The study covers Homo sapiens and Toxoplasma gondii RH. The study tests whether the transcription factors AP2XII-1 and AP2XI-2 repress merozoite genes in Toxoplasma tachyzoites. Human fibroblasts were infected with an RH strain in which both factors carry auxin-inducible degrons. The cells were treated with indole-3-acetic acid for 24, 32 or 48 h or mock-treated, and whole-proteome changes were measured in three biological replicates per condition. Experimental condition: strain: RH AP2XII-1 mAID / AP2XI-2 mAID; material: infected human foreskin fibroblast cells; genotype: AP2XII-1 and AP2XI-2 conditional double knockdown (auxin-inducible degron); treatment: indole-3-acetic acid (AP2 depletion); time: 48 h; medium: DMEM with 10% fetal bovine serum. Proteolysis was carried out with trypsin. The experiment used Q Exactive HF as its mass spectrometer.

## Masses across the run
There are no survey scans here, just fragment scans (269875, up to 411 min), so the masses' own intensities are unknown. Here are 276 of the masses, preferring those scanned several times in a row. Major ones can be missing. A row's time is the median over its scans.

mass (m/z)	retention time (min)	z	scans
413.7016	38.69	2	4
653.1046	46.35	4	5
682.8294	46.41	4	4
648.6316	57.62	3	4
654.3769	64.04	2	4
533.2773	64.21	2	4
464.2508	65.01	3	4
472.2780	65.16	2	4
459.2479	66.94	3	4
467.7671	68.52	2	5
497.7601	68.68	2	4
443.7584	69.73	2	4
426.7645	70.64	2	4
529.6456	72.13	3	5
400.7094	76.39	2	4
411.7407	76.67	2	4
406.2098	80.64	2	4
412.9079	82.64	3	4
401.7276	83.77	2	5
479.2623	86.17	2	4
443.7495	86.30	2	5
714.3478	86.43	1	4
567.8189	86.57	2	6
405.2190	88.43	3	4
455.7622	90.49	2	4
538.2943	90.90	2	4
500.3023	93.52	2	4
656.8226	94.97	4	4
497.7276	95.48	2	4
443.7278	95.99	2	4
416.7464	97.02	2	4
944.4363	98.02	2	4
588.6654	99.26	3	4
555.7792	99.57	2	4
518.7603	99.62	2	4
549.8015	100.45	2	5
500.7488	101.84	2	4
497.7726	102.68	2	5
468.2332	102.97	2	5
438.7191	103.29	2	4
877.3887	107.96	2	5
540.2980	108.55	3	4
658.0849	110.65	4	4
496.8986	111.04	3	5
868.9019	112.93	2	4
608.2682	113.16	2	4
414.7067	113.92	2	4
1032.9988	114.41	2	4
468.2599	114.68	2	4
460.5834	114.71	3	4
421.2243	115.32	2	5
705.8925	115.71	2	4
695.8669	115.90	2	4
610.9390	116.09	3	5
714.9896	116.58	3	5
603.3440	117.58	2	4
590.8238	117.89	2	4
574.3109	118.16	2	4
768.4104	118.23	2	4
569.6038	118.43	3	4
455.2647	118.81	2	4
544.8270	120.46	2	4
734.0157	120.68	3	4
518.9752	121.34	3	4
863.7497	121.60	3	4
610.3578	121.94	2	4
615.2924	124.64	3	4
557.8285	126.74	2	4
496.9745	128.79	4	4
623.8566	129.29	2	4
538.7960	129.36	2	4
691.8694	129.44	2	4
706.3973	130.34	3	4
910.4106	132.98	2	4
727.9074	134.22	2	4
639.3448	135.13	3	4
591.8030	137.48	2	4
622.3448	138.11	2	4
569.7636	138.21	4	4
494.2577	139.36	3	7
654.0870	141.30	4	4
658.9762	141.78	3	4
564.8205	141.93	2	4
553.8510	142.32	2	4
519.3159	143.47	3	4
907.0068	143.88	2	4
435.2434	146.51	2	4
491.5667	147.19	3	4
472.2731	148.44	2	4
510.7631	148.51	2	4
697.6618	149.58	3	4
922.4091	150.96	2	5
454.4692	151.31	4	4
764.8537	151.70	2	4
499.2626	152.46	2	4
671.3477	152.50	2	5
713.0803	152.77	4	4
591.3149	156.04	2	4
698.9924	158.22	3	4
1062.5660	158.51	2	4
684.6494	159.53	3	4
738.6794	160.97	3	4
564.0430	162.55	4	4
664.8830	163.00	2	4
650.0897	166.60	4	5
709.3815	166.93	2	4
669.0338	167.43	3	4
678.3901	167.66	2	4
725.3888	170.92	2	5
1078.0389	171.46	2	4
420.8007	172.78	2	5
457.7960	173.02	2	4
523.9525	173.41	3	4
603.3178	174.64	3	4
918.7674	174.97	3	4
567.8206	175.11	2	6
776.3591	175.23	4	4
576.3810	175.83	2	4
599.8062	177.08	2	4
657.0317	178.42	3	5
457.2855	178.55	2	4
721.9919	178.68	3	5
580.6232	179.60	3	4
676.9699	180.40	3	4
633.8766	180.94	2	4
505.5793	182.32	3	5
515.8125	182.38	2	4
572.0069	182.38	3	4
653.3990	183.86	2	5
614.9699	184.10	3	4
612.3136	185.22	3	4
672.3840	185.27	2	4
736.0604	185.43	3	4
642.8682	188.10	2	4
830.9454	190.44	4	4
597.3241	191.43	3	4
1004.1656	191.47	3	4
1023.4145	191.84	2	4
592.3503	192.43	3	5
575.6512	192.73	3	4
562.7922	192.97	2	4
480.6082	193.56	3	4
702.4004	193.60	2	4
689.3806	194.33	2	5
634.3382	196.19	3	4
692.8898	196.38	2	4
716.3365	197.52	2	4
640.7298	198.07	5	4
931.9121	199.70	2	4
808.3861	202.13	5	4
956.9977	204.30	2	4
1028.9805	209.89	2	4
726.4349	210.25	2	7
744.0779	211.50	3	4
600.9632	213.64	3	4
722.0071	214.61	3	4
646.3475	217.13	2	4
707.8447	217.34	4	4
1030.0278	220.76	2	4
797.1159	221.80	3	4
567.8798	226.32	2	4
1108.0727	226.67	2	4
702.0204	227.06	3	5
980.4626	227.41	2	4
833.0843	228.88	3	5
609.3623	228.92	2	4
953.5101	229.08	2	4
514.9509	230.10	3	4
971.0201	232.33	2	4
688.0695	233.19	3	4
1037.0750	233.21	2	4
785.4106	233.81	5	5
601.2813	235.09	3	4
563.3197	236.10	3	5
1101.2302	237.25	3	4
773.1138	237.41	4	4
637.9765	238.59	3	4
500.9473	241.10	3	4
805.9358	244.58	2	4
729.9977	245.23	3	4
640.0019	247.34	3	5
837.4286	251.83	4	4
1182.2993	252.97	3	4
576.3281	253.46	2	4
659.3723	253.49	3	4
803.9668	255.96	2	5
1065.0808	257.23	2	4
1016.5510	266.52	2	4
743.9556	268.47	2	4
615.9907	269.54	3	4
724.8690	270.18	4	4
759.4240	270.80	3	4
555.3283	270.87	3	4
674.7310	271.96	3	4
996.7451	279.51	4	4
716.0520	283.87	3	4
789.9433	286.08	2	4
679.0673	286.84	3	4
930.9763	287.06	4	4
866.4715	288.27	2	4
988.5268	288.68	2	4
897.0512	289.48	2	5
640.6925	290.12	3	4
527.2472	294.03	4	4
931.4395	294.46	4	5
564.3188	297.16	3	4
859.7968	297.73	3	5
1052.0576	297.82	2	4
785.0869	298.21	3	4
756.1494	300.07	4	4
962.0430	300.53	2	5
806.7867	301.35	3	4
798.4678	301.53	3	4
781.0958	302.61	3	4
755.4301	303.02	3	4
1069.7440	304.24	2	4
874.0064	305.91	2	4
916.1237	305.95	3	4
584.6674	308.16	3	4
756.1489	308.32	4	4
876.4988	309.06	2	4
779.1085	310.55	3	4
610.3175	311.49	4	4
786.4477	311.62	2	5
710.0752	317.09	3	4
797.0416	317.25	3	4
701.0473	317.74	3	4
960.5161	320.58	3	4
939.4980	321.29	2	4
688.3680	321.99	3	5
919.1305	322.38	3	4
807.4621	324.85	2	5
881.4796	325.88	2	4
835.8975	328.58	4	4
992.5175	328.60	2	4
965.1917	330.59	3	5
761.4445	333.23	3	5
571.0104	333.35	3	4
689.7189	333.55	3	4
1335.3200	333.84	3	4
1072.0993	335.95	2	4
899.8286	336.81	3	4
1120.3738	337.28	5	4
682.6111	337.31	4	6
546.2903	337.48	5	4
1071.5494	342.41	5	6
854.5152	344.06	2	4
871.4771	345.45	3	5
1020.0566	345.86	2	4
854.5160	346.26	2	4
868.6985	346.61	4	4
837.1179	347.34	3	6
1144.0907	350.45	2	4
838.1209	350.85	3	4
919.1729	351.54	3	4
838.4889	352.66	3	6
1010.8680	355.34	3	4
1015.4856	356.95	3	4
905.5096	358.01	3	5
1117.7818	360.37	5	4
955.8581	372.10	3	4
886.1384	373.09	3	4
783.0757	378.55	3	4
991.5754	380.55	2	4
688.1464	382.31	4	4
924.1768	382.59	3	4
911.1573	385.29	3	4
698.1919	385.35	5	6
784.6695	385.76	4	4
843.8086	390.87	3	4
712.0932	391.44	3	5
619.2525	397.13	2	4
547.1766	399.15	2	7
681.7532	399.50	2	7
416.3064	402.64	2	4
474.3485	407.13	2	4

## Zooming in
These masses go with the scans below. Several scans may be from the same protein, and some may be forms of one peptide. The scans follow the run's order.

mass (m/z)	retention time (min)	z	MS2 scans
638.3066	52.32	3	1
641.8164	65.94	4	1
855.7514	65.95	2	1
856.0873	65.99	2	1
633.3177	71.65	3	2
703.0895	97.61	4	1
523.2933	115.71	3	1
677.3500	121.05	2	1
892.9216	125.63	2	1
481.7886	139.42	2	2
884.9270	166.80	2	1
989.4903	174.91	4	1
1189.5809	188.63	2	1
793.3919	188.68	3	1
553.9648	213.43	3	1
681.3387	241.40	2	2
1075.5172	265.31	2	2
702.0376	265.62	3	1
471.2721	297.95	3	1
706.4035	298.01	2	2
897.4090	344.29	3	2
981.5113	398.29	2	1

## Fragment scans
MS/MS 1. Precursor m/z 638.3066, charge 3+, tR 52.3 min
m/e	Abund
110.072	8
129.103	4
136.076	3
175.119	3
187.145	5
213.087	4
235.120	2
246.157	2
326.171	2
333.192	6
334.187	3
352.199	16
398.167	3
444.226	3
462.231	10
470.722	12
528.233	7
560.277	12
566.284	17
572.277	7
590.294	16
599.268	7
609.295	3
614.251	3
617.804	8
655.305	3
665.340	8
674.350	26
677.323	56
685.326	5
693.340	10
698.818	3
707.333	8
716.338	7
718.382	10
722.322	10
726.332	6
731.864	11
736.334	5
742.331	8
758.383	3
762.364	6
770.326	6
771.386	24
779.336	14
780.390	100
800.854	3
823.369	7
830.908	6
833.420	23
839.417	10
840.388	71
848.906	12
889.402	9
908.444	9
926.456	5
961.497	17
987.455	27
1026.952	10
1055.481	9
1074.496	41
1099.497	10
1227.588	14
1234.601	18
Assignments: 136.076 -> imm(Y) | 175.119 -> y1 | 246.157 -> y2 | 398.167 -> int PGEN | 444.226 -> y4-H2O | 462.231 -> y4 | 572.277 -> y5-H2O | 590.294 -> y5 | 677.323 -> y6 | 726.332 -> b13(2+) | 800.854 -> y14(2+) | 823.369 -> y7-NH3 | 839.417 -> b8 | 840.388 -> y7 | 908.444 -> b9-H2O | 926.456 -> b9 | 987.455 -> y8 | 1074.496 -> y9
Match: LAKPGENESFYSQSEAR
Assignment confidence: 0.99

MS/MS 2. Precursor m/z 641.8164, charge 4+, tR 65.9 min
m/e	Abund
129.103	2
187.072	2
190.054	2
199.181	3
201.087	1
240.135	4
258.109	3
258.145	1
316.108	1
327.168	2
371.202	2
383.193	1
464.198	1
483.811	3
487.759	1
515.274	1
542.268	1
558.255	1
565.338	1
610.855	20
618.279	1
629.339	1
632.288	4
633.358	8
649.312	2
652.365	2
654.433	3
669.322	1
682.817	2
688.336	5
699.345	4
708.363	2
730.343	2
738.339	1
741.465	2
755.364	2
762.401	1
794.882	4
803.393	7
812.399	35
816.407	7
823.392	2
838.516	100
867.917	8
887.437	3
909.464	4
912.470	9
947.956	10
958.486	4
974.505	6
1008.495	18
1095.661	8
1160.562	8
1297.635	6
Assignments: 129.103 -> y1-H2O | 199.181 -> a2 | 258.109 -> int GEA | 327.168 -> int PQT | 487.759 -> y9(2+) | 565.338 -> y5 | 649.312 -> y12(2+) | 652.365 -> y6 | 755.364 -> y14-NH3(2+) | 762.401 -> y7-H2O | 803.393 -> y15-H2O(2+) | 812.399 -> b9 | 867.917 -> y16-H2O(2+) | 947.956 -> y18(2+) | 974.505 -> y9 | 1160.562 -> y11 | 1297.635 -> y12
Match: LLGEAGEAAEPQTHADGHQSGFLTK
Assignment confidence: 0.90

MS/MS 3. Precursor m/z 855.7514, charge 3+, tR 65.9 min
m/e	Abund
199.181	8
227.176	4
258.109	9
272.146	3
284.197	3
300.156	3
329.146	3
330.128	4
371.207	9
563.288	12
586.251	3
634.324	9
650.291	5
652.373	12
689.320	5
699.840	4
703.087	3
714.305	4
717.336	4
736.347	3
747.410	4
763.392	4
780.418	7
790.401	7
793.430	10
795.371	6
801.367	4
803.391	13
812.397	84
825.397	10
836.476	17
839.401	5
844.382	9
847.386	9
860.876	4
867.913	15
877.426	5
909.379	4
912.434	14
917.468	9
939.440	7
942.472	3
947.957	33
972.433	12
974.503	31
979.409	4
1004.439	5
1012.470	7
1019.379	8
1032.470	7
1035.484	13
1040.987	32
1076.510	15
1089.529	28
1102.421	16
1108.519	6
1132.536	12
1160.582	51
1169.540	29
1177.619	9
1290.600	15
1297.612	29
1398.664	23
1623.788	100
Assignments: 199.181 -> a2 | 227.176 -> b2 | 258.109 -> int GEA | 284.197 -> b3 | 300.156 -> int LGE | 329.146 -> int AGEA | 650.291 -> int PQTHAD | 652.373 -> y6 | 699.840 -> y13(2+) | 763.392 -> y7-NH3 | 780.418 -> y7 | 803.391 -> y15-H2O(2+) | 812.397 -> y15(2+) | 867.913 -> y16-H2O(2+) | 912.434 -> y17(2+) | 917.468 -> y8 | 939.440 -> y18-NH3(2+) | 947.957 -> y18(2+) | 974.503 -> y9 | 1012.470 -> y19(2+) | 1032.470 -> y20-NH3(2+) | 1040.987 -> y20(2+) | 1076.510 -> y21(2+) | 1089.529 -> y10 | 1160.582 -> y11 | 1169.540 -> y23(2+) | 1297.612 -> y12 | 1398.664 -> y13 | 1623.788 -> y15
Match: LLGEAGEAAEPQTHADGHQSGFLTK picked at isotope +1
Assignment confidence: 0.99

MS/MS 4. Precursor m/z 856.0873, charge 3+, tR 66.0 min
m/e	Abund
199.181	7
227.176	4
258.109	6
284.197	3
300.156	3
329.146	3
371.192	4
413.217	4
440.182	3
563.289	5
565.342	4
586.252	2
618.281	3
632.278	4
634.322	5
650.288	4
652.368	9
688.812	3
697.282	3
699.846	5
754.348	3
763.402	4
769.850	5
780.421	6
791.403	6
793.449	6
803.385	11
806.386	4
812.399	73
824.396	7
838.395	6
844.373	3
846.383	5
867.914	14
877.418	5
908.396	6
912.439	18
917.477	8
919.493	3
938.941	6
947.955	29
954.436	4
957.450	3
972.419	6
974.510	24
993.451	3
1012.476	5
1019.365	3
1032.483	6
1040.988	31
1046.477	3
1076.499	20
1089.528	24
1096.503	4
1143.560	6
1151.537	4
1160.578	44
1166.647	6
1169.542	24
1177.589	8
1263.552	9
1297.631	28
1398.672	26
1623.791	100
Assignments: 199.181 -> a2 | 227.176 -> b2 | 258.109 -> int GEA | 284.197 -> b3 | 300.156 -> int LGE | 329.146 -> int AGEA | 371.192 -> int LGEA | 565.342 -> y5 | 650.288 -> int PQTHAD | 652.368 -> y6 | 699.846 -> y13(2+) | 763.402 -> y7-NH3 | 780.421 -> y7 | 803.385 -> y15-H2O(2+) | 824.396 -> b17(2+) | 867.914 -> y16-H2O(2+) | 912.439 -> y17(2+) | 917.477 -> y8 | 938.941 -> y18-H2O(2+) | 947.955 -> y18(2+) | 974.510 -> y9 | 1012.476 -> y19(2+) | 1032.483 -> y20-NH3(2+) | 1040.988 -> y20(2+) | 1076.499 -> y21(2+) | 1089.528 -> y10 | 1143.560 -> y11-NH3 | 1160.578 -> y11 | 1169.542 -> y23(2+) | 1297.631 -> y12 | 1398.672 -> y13 | 1623.791 -> y15
Match: LLGEAGEAAEPQTHADGHQSGFLTK picked at isotope +2
Assignment confidence: 0.99

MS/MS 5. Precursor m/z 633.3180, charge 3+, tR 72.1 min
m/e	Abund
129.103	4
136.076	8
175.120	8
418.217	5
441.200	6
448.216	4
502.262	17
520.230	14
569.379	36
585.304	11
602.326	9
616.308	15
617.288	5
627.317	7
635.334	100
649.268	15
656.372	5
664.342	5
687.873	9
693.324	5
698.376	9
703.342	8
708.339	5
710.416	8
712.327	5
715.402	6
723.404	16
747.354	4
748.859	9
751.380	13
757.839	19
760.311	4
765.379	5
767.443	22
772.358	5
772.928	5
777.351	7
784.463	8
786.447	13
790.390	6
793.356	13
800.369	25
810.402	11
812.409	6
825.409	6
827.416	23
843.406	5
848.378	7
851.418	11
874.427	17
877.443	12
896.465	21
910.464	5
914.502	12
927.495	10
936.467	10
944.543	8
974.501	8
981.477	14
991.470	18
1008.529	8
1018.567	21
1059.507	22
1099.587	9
Assignments: 136.076 -> imm(Y) | 175.120 -> y1 | 502.262 -> y4 | 617.288 -> y5 | 627.317 -> precursor-H2O(3+) | 825.409 -> y15-NH3(2+) | 877.443 -> y16(2+) | 927.495 -> y8-CH4SO | 991.470 -> y8
Match: GSSAVGLTAYVM[+15.9949]KDPETR
Assignment confidence: 0.75
Also possible: another sequence or form (0.25)

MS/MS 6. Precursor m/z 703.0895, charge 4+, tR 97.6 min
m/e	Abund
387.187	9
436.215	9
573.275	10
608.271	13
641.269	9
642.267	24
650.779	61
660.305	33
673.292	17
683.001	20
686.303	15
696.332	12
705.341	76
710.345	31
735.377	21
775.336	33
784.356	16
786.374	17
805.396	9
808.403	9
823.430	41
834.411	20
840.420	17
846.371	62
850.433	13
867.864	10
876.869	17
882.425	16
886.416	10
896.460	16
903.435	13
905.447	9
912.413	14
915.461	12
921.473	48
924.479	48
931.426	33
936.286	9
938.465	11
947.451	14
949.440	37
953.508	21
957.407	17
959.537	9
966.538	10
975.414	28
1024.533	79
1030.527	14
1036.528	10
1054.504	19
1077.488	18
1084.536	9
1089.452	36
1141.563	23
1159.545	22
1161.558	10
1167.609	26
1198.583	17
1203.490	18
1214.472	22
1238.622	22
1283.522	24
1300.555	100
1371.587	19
Assignments: 387.187 -> b4 | 436.215 -> y4 | 573.275 -> y5 | 642.267 -> y12-NH3(2+) | 650.779 -> y12(2+) | 660.305 -> y6 | 686.303 -> y13(2+) | 775.336 -> y7 | 846.371 -> y8 | 886.416 -> y17(2+) | 957.407 -> y9-H2O | 975.414 -> y9 | 1089.452 -> y10 | 1203.490 -> y11 | 1283.522 -> y12-NH3 | 1300.555 -> y12 | 1371.587 -> y13
Match: ASLDVGASSLHSSLLAPNNEADSHSSSR
Assignment confidence: 0.90

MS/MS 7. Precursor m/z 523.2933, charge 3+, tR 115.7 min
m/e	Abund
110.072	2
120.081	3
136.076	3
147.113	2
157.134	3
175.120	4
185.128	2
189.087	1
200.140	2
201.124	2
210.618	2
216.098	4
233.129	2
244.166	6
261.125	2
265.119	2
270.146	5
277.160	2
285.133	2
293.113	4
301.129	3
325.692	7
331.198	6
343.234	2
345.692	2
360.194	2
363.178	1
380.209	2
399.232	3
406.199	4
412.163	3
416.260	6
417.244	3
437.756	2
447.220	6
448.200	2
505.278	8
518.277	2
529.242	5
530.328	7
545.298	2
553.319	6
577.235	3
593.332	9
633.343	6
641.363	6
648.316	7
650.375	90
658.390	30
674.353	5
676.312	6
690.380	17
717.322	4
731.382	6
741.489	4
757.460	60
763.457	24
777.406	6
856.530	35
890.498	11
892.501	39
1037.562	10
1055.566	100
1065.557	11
Assignments: 110.072 -> imm(H) | 136.076 -> imm(Y) | 157.134 -> a2 | 175.120 -> y1 | 185.128 -> b2 | 216.098 -> int TN | 265.119 -> int YE-CO | 277.160 -> y4(2+) | 293.113 -> int YE | 325.692 -> y5(2+) | 363.178 -> int PHQ | 399.232 -> y3-NH3 | 406.199 -> int IYE | 416.260 -> y3 | 437.756 -> y7-H2O(2+) | 553.319 -> y4 | 633.343 -> y5-NH3 | 650.375 -> y5 | 763.457 -> y6 | 892.501 -> y7 | 1037.562 -> y8-H2O | 1055.566 -> y8
Match: LATNIYELPHQLR
Assignment confidence: 0.99

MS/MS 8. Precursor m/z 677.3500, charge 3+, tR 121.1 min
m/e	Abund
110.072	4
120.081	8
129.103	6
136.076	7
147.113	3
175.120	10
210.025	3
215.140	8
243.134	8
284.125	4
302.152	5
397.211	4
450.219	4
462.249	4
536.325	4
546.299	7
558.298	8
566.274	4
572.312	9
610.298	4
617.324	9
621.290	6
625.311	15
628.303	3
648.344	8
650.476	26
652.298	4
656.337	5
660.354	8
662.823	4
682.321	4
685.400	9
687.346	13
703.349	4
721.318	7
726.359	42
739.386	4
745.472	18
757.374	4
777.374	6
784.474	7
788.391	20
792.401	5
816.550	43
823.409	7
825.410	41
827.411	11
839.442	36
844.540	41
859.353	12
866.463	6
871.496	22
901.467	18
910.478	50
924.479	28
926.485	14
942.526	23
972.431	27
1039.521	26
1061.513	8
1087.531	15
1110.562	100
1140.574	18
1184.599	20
Assignments: no assignments
Match: unidentified
Some peaks fit a peptide that may have been co-isolated: IEAEALTYTWR [z=2] - 175.120 -> y1 | 243.134 -> b2 | 462.249 -> y3 | 625.311 -> y4 | 726.359 -> y5 | 839.442 -> y6 | 910.478 -> y7 | 1039.521 -> y8 | 1110.562 -> y9

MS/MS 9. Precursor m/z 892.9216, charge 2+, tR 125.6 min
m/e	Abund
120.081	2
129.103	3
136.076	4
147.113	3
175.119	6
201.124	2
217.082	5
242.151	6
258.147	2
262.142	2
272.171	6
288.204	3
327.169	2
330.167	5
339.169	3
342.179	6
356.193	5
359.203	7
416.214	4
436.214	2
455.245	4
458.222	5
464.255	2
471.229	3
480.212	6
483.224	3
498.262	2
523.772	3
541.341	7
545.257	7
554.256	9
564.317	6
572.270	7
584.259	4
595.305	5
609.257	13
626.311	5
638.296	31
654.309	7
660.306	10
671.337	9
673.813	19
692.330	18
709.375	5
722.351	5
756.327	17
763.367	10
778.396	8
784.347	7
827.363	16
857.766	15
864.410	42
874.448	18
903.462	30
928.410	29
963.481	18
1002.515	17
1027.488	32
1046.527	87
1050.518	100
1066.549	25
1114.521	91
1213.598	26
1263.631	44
Assignments: 120.081 -> imm(F) | 129.103 -> y1-H2O | 147.113 -> y1 | 217.082 -> b2 | 262.142 -> y2 | 330.167 -> b3 | 342.179 -> int QNV | 356.193 -> int LQN | 416.214 -> y4-CH4SO | 458.222 -> b4 | 480.212 -> y4 | 545.257 -> y5-CH4SO | 554.256 -> b5-H2O | 572.270 -> b5 | 609.257 -> y5 | 654.309 -> b6-NH3 | 671.337 -> b6 | 692.330 -> y6-CH4SO | 756.327 -> y6 | 763.367 -> y7-CH4SO | 827.363 -> y7 | 864.410 -> y8-CH4SO | 928.410 -> y8 | 963.481 -> y9-CH4SO | 1027.488 -> y9 | 1050.518 -> y10-CH4SO | 1114.521 -> y10 | 1213.598 -> y11 | 1263.631 -> y12-CH4SO
Match: TDLQNVSVTAFEM[+15.9949]ADK
Assignment confidence: 0.99

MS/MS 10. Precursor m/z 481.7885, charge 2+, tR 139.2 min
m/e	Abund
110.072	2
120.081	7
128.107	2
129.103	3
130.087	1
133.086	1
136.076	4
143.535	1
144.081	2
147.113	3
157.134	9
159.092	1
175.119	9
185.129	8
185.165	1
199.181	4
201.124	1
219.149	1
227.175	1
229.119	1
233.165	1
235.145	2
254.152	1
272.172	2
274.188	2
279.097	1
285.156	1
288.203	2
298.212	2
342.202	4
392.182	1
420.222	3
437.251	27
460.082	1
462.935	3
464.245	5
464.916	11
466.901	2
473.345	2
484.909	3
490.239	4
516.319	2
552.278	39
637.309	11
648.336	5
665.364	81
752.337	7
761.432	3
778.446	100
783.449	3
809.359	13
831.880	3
Assignments: 136.076 -> imm(Y) | 157.134 -> a2 | 175.119 -> y1 | 185.129 -> b2 | 199.181 -> int LL-CO | 201.124 -> int LD-CO | 227.175 -> int LL | 229.119 -> int LD | 274.188 -> y2 | 279.097 -> int DY | 298.212 -> b3 | 342.202 -> int LLD | 392.182 -> int LDY | 420.222 -> y3-NH3 | 437.251 -> y3 | 552.278 -> y4 | 648.336 -> y5-NH3 | 665.364 -> y5 | 778.446 -> y6
Match: ALLLDYVR
Assignment confidence: 0.99

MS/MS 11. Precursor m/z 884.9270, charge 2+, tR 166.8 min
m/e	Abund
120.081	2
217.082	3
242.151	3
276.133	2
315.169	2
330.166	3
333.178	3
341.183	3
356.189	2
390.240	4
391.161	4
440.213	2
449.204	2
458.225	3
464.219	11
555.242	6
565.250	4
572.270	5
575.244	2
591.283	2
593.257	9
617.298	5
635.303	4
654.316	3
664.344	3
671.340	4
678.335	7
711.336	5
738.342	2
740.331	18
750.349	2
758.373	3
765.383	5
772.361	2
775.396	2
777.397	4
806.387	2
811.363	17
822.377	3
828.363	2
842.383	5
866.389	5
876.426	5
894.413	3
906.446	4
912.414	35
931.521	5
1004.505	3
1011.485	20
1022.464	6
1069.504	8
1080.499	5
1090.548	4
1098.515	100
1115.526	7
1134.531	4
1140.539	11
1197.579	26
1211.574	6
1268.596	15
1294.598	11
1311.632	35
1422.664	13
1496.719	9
Compared with scan 9, this peptide measures about 15.99 Da lighter. The peaks in common include scan 9's b2, b3, b4, b5 and b6. Moved by the same mass: that scan's y4 to 464.219, y5 to 593.257, y6 to 740.331, y7 to 811.363, y8 to 912.414.
Assignments: 120.081 -> imm(F) | 217.082 -> b2 | 242.151 -> int LQ | 315.169 -> y3-H2O | 330.166 -> b3 | 333.178 -> y3 | 440.213 -> b4-H2O | 449.204 -> int TAFE | 458.225 -> b4 | 464.219 -> y4 | 555.242 -> b5-NH3 | 572.270 -> b5 | 575.244 -> y5-H2O | 593.257 -> y5 | 654.316 -> b6-NH3 | 671.340 -> b6 | 711.336 -> y13-H2O(2+) | 740.331 -> y6 | 758.373 -> b7 | 811.363 -> y7 | 894.413 -> y8-H2O | 912.414 -> y8 | 1011.485 -> y9 | 1080.499 -> y10-H2O | 1098.515 -> y10 | 1197.579 -> y11 | 1294.598 -> y12-NH3 | 1311.632 -> y12 | 1422.664 -> y13-NH3
Match: TDLQNVSVTAFEMADK
Assignment confidence: 0.99

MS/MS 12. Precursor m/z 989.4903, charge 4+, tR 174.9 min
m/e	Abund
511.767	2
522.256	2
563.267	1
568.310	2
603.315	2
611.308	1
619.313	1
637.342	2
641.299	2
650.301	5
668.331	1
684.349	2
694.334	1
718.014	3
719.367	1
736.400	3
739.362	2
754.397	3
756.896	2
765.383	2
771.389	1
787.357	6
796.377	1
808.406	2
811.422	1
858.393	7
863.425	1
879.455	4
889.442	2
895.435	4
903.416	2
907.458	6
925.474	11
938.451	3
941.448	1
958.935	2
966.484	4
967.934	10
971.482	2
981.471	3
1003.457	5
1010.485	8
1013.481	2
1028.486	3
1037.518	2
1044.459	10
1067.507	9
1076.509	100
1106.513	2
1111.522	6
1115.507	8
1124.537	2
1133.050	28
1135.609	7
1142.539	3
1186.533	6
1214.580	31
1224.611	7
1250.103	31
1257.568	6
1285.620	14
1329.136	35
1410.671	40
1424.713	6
Assignments: 563.267 -> y5 | 603.315 -> int PLYSAA | 650.301 -> y6 | 718.014 -> y21(3+) | 736.400 -> b8-H2O | 787.357 -> y7 | 811.422 -> b9 | 858.393 -> y8 | 907.458 -> b10-H2O | 925.474 -> b10 | 1044.459 -> y10 | 1067.507 -> y21-H2O(2+) | 1076.509 -> y21(2+) | 1115.507 -> y11 | 1124.537 -> y22-NH3(2+) | 1133.050 -> y22(2+) | 1135.609 -> b12 | 1186.533 -> y12 | 1214.580 -> y23(2+) | 1250.103 -> y24(2+) | 1257.568 -> y13 | 1285.620 -> y25(2+) | 1329.136 -> y26(2+) | 1410.671 -> y27(2+)
Match: VSAGPQTLGNPLYSAAYLPGC[+57.0215]RPEVVAAAGEAHSSEEAK
Assignment confidence: 0.90

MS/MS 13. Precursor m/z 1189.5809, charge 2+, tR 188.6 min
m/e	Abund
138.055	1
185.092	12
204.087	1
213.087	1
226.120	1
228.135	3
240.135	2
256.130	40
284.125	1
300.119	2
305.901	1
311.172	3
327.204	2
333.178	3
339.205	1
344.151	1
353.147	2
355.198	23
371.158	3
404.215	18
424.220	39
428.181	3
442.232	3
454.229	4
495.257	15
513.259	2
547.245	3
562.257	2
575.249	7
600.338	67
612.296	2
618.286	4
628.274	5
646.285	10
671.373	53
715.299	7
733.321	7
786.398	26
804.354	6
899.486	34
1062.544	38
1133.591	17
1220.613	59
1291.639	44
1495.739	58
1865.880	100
Assignments: 185.092 -> b2 | 213.087 -> int PD | 228.135 -> a3 | 256.130 -> b3 | 284.125 -> int APD | 300.119 -> int PDS | 327.204 -> a4 | 333.178 -> y3 | 339.205 -> int APVA | 355.198 -> b4 | 371.158 -> int SAPD | 404.215 -> y4 | 424.220 -> b5-H2O | 428.181 -> int PDSAG | 442.232 -> b5 | 454.229 -> int PVAGE | 495.257 -> b6-H2O | 513.259 -> b6 | 575.249 -> int PDSAGF | 600.338 -> y6 | 671.373 -> y7 | 786.398 -> y8 | 899.486 -> y9 | 1062.544 -> y10 | 1133.591 -> y11 | 1220.613 -> y12 | 1291.639 -> y13 | 1495.739 -> y15 | 1865.880 -> y19
Match: [+42.0106]-AAAVSAPDSAGFASAYLDAPVAGEK
Assignment confidence: 0.99

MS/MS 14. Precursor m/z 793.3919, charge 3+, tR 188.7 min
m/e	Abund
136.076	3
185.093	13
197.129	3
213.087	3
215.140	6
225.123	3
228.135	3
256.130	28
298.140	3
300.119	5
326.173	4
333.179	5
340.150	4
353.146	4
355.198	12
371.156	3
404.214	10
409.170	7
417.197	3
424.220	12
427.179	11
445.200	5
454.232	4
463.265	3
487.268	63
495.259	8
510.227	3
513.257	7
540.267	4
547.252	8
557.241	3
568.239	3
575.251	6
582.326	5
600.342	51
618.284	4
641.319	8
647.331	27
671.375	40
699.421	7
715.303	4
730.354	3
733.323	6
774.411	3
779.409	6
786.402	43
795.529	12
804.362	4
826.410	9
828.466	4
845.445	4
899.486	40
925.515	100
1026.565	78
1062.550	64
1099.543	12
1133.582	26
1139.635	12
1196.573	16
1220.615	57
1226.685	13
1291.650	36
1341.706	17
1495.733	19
The same neutral mass as scan 13, in a different charge state and at about the same time. Recurring here: that scan's y7, y8, y9, y10, y11, y12, y13 and y15.
Assignments: 136.076 -> imm(Y) | 185.093 -> b2 | 197.129 -> int PV | 213.087 -> int PD | 228.135 -> a3 | 256.130 -> b3 | 300.119 -> int PDS | 333.179 -> y3 | 355.198 -> b4 | 371.156 -> int SAPD | 404.214 -> y4 | 424.220 -> b5-H2O | 454.232 -> int PVAGE | 495.259 -> b6-H2O | 575.251 -> int PDSAGF | 582.326 -> y6-H2O | 600.342 -> y6 | 671.375 -> y7 | 786.402 -> y8 | 899.486 -> y9 | 1062.550 -> y10 | 1133.582 -> y11 | 1220.615 -> y12 | 1291.650 -> y13 | 1495.733 -> y15
Match: [+42.0106]-AAAVSAPDSAGFASAYLDAPVAGEK
Assignment confidence: 0.99

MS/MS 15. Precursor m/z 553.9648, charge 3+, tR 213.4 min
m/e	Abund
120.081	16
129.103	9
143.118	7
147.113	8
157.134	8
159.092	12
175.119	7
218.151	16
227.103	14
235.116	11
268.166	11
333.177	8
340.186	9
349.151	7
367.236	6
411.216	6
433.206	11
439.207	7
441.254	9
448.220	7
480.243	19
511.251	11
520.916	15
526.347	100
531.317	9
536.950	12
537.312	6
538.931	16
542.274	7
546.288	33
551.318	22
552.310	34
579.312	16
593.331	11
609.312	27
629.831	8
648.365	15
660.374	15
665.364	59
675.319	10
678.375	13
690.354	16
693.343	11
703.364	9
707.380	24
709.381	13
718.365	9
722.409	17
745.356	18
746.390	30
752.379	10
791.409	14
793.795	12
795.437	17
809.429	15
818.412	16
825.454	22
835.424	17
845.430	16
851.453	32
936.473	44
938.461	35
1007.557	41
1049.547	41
Assignments: 120.081 -> imm(F) | 129.103 -> y1-H2O | 143.118 -> a2 | 147.113 -> y1 | 159.092 -> imm(W) | 218.151 -> y2 | 268.166 -> b3 | 349.151 -> int NSF | 439.207 -> int PHGF | 448.220 -> int NSFV | 551.318 -> y5 | 609.312 -> b6 | 665.364 -> y6 | 722.409 -> b7 | 791.409 -> b8-H2O | 809.429 -> b8 | 851.453 -> y7 | 938.461 -> y8
Match: GIPHGFLSWNSFVAK
Assignment confidence: 0.90
Further peaks fit a co-eluting peptide: ALTVPELTQQVFDAK [z=3] - 333.177 -> y3 | 480.243 -> y4 | 579.312 -> y5 | 936.473 -> y8

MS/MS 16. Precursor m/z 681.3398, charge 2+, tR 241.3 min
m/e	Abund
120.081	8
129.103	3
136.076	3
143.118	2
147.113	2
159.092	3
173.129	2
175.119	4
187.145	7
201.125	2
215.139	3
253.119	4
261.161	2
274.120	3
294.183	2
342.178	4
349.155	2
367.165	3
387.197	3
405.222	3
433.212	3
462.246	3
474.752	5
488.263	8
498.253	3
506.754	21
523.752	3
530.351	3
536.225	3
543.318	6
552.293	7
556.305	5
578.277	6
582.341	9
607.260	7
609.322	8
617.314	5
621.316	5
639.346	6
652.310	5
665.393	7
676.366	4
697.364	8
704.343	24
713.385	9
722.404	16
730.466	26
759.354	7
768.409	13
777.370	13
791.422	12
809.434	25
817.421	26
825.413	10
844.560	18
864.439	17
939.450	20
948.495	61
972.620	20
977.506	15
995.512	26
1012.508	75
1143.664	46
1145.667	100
Compared with scan 15, this peptide measures about 298.21 Da lighter. The peaks in common include that scan's b6, b7 and b8. Shifted by that mass: scan 15's y6 to 367.165 (y3 here).
Assignments: 120.081 -> imm(F) | 143.118 -> a2 | 159.092 -> imm(W) | 253.119 -> y2 | 349.155 -> y3-H2O | 367.165 -> y3 | 405.222 -> b4 | 462.246 -> b5 | 498.253 -> b9(2+) | 609.322 -> b6 | 722.404 -> b7 | 791.422 -> b8-H2O | 809.434 -> b8 | 939.450 -> y8-H2O | 977.506 -> b9-H2O | 995.512 -> b9
Match: GIPHGFLSWNSF
Assignment confidence: 0.99

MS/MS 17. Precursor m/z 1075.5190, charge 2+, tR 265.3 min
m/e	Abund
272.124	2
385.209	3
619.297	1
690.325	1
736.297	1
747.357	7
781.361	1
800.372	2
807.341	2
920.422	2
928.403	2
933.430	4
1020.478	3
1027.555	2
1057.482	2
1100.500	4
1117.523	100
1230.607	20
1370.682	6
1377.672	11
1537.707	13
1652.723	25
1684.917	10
Assignments: 272.124 -> b3 | 385.209 -> b4 | 619.297 -> y5 | 747.357 -> y7 | 920.422 -> b8 | 933.430 -> y8 | 1020.478 -> y9 | 1100.500 -> y10-NH3 | 1117.523 -> y10 | 1230.607 -> y11 | 1377.672 -> y12 | 1537.707 -> y13 | 1652.723 -> y14
Match: AAELIDC[+57.0215]FLPSWGAC[+57.0215]QVGR
Assignment confidence: 0.99

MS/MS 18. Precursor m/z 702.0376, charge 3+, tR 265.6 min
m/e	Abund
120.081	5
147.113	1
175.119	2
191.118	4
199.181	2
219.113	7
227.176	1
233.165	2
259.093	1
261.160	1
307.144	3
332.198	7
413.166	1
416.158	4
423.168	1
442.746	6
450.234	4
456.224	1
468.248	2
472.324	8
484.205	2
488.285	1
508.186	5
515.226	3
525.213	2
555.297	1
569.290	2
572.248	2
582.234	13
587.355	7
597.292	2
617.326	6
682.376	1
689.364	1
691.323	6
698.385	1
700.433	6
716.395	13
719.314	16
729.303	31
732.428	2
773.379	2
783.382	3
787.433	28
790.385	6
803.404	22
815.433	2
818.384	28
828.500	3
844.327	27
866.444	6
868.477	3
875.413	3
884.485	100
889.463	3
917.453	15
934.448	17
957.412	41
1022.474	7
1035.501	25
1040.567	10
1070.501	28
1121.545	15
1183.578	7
Assignments: 120.081 -> imm(F) | 175.119 -> y1 | 199.181 -> int LL-CO | 227.176 -> int LL | 413.166 -> int PAED | 416.158 -> b3 | 442.746 -> y8(2+) | 472.324 -> y4 | 484.205 -> int PAEDA | 515.226 -> b4 | 572.248 -> b5 | 587.355 -> y5 | 597.292 -> int PAEDAL | 691.323 -> a6 | 698.385 -> y6-H2O | 716.395 -> y6 | 719.314 -> b6 | 787.433 -> y7 | 790.385 -> a7 | 818.384 -> b7 | 884.485 -> y8 | 889.463 -> a8 | 917.453 -> b8 | 1040.567 -> y10 | 1121.545 -> b10
Match: YDHVGFVVFGVPAEDALLR
Assignment confidence: 0.99

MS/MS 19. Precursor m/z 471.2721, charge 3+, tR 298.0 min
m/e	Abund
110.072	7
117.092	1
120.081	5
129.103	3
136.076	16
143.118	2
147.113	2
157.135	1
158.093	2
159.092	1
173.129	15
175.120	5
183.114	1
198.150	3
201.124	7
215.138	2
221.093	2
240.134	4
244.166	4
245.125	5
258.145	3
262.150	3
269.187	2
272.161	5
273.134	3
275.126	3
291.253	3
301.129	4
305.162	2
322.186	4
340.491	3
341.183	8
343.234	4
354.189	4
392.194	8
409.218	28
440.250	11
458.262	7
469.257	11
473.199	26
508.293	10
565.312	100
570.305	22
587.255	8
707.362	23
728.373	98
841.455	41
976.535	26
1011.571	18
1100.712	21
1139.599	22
Assignments: 120.081 -> imm(F) | 136.076 -> imm(Y) | 158.093 -> y1-NH3 | 173.129 -> a2 | 175.120 -> y1 | 183.114 -> b2-H2O | 201.124 -> b2 | 221.093 -> int YG | 240.134 -> int VTG-H2O | 245.125 -> y2-NH3 | 258.145 -> int VTG | 262.150 -> y2 | 272.161 -> int TGI | 392.194 -> y3-NH3 | 409.218 -> y3 | 440.250 -> b5-H2O | 458.262 -> b5 | 469.257 -> y8-NH3(2+) | 508.293 -> y4 | 565.312 -> y5 | 728.373 -> y6 | 841.455 -> y7 | 1011.571 -> y9
Match: SIVTGILYGVFSR
Assignment confidence: 0.99

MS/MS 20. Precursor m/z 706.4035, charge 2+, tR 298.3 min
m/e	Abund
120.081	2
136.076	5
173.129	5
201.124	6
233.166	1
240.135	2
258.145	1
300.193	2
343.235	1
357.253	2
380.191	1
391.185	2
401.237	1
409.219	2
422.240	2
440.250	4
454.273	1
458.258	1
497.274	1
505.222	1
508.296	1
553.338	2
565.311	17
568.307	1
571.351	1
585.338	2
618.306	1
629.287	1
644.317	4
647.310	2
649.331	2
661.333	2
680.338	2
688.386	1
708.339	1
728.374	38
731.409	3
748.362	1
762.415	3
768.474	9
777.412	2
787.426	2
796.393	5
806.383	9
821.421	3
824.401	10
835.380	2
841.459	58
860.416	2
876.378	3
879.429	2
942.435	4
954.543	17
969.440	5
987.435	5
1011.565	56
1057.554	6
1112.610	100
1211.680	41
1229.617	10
Same neutral mass as scan 19, at another charge and at about the same time. Recurring here: scan 19's b2, b5, y3, y5, y6, y7 and y9.
Assignments: 120.081 -> imm(F) | 136.076 -> imm(Y) | 173.129 -> a2 | 201.124 -> b2 | 240.135 -> int VTG-H2O | 258.145 -> int VTG | 300.193 -> b3 | 401.237 -> b4 | 409.219 -> y3 | 440.250 -> b5-H2O | 458.258 -> b5 | 553.338 -> b6-H2O | 565.311 -> y5 | 571.351 -> b6 | 728.374 -> y6 | 841.459 -> y7 | 954.543 -> y8 | 1011.565 -> y9 | 1112.610 -> y10 | 1211.680 -> y11
Match: SIVTGILYGVFSR
Assignment confidence: 0.99

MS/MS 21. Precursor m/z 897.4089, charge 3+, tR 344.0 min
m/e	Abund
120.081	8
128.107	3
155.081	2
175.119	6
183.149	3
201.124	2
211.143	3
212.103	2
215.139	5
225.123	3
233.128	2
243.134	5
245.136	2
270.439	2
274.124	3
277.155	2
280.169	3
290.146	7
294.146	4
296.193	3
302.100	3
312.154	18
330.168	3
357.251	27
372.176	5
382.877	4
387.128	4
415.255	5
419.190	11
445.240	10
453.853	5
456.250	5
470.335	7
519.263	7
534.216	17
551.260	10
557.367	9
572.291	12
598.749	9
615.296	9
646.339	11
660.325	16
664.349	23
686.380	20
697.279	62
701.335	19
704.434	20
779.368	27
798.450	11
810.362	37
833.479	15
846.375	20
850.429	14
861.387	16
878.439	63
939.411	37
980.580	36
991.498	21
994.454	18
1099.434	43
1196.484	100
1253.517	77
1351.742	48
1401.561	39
Assignments: 120.081 -> imm(F) | 155.081 -> int GP | 175.119 -> y1 | 183.149 -> int PL-CO | 201.124 -> int LS | 211.143 -> int PL | 215.139 -> int LE-CO | 225.123 -> int LE-H2O | 243.134 -> int LE | 274.124 -> int LC[+57.0215] | 277.155 -> int LY | 290.146 -> y2 | 419.190 -> y3 | 534.216 -> y4 | 598.749 -> y9(2+) | 660.325 -> b6 | 697.279 -> y5 | 810.362 -> y6 | 846.375 -> b8 | 939.411 -> y7 | 1099.434 -> y8 | 1196.484 -> y9 | 1253.517 -> y10
Match: AALC[+57.0215]MLEGPLSFFGPC[+57.0215]ELYDEDR
Assignment confidence: 0.99

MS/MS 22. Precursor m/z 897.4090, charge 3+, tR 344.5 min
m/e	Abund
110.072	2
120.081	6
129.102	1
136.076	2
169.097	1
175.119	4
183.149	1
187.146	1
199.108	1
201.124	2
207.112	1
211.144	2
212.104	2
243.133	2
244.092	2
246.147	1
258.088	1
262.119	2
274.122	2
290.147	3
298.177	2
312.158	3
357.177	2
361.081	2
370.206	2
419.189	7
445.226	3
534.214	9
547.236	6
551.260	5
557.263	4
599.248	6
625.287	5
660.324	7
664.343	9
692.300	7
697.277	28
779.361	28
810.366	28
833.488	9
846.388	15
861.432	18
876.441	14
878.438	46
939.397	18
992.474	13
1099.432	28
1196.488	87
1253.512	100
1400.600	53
Same precursor as scan 21. The peaks in common include scan 21's y3, y4, y5, y6, y7, y8, y9 and y10.
Assignments: 120.081 -> imm(F) | 136.076 -> imm(Y) | 175.119 -> y1 | 183.149 -> int PL-CO | 201.124 -> int LS | 211.144 -> int PL | 243.133 -> int LE | 274.122 -> int LC[+57.0215] | 290.147 -> y2 | 298.177 -> int PLS | 419.189 -> y3 | 534.214 -> y4 | 547.236 -> b5 | 660.324 -> b6 | 697.277 -> y5 | 810.366 -> y6 | 846.388 -> b8 | 939.397 -> y7 | 1099.432 -> y8 | 1196.488 -> y9 | 1253.512 -> y10 | 1400.600 -> y11
Match: AALC[+57.0215]MLEGPLSFFGPC[+57.0215]ELYDEDR
Assignment confidence: 0.99

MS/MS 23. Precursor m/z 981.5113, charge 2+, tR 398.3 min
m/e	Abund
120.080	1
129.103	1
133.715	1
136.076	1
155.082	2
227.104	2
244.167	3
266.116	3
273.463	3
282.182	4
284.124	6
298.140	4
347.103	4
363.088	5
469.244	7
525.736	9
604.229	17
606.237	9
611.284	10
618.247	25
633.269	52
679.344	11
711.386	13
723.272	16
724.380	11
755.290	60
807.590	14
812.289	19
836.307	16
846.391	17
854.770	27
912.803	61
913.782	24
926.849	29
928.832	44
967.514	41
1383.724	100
Assignments: 120.080 -> imm(F) | 136.076 -> imm(Y) | 967.514 -> y7 | 1383.724 -> b11
Match: VPYIEQHQFKLC[+57.0215]IMR
Assignment confidence: 0.25
Also possible: another sequence or form (0.75)

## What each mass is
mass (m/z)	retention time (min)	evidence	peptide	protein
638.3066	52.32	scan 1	LAKPGENESFYSQSEAR	Transmembrane protein (A0A7J6KG87)
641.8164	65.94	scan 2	LLGEAGEAAEPQTHADGHQSGFLTK	Transmembrane protein (A0A7J6KG87)
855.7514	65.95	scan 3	LLGEAGEAAEPQTHADGHQSGFLTK picked at isotope +1	Transmembrane protein (A0A7J6KG87)
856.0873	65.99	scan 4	LLGEAGEAAEPQTHADGHQSGFLTK picked at isotope +2	Transmembrane protein (A0A7J6KG87)
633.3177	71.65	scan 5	GSSAVGLTAYVM[+15.9949]KDPETR (uncertain)	MCM4, if the peptide is right
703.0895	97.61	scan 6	ASLDVGASSLHSSLLAPNNEADSHSSSR	Transmembrane protein (A0A7J6KG87)
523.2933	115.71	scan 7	LATNIYELPHQLR	Transmembrane protein (A0A7J6KG87)
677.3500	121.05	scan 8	not assigned	-
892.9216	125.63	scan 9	TDLQNVSVTAFEM[+15.9949]ADK	Transmembrane protein (A0A7J6KG87)
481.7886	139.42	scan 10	ALLLDYVR	Transmembrane protein (A0A7J6KG87)
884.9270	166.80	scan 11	TDLQNVSVTAFEMADK	Transmembrane protein (A0A7J6KG87)
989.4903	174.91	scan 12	VSAGPQTLGNPLYSAAYLPGC[+57.0215]RPEVVAAAGEAHSSEEAK	Transmembrane protein (A0A7J6KG87)
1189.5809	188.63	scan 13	[+42.0106]-AAAVSAPDSAGFASAYLDAPVAGEK	Transmembrane protein (A0A7J6KG87)
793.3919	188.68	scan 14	[+42.0106]-AAAVSAPDSAGFASAYLDAPVAGEK	Transmembrane protein (A0A7J6KG87)
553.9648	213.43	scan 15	GIPHGFLSWNSFVAK	Transmembrane protein (A0A7J6KG87)
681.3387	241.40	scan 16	GIPHGFLSWNSF	Transmembrane protein (A0A7J6KG87)
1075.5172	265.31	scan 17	AAELIDC[+57.0215]FLPSWGAC[+57.0215]QVGR	Transmembrane protein (A0A7J6KG87)
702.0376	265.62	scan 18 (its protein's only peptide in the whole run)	YDHVGFVVFGVPAEDALLR	Cytochrome b5 family heme/steroid binding domain-containing protein (B6KRH3) (rests on one peptide)
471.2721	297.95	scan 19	SIVTGILYGVFSR	Transmembrane protein (A0A7J6KG87)
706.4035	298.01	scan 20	SIVTGILYGVFSR	Transmembrane protein (A0A7J6KG87)
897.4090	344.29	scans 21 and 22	AALC[+57.0215]MLEGPLSFFGPC[+57.0215]ELYDEDR	Transmembrane protein (A0A7J6KG87)
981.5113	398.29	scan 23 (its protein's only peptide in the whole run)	VPYIEQHQFKLC[+57.0215]IMR (only a guess)	KCNMB3, if the peptide is right (rests on one peptide)

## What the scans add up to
- Scans 1, 2, 3, 4, 6, 7, 9, 10, 11, 12, 13, 14, 15, 16, 17, 19, 20, 21 and 22: 13 peptides of Transmembrane protein (TGRH88_001450, A0A7J6KG87, Toxoplasma gondii). These scans cover residues 2-43, 55-122, 176-203, 281-288, 306-381 and 446-464 of its 628 residues.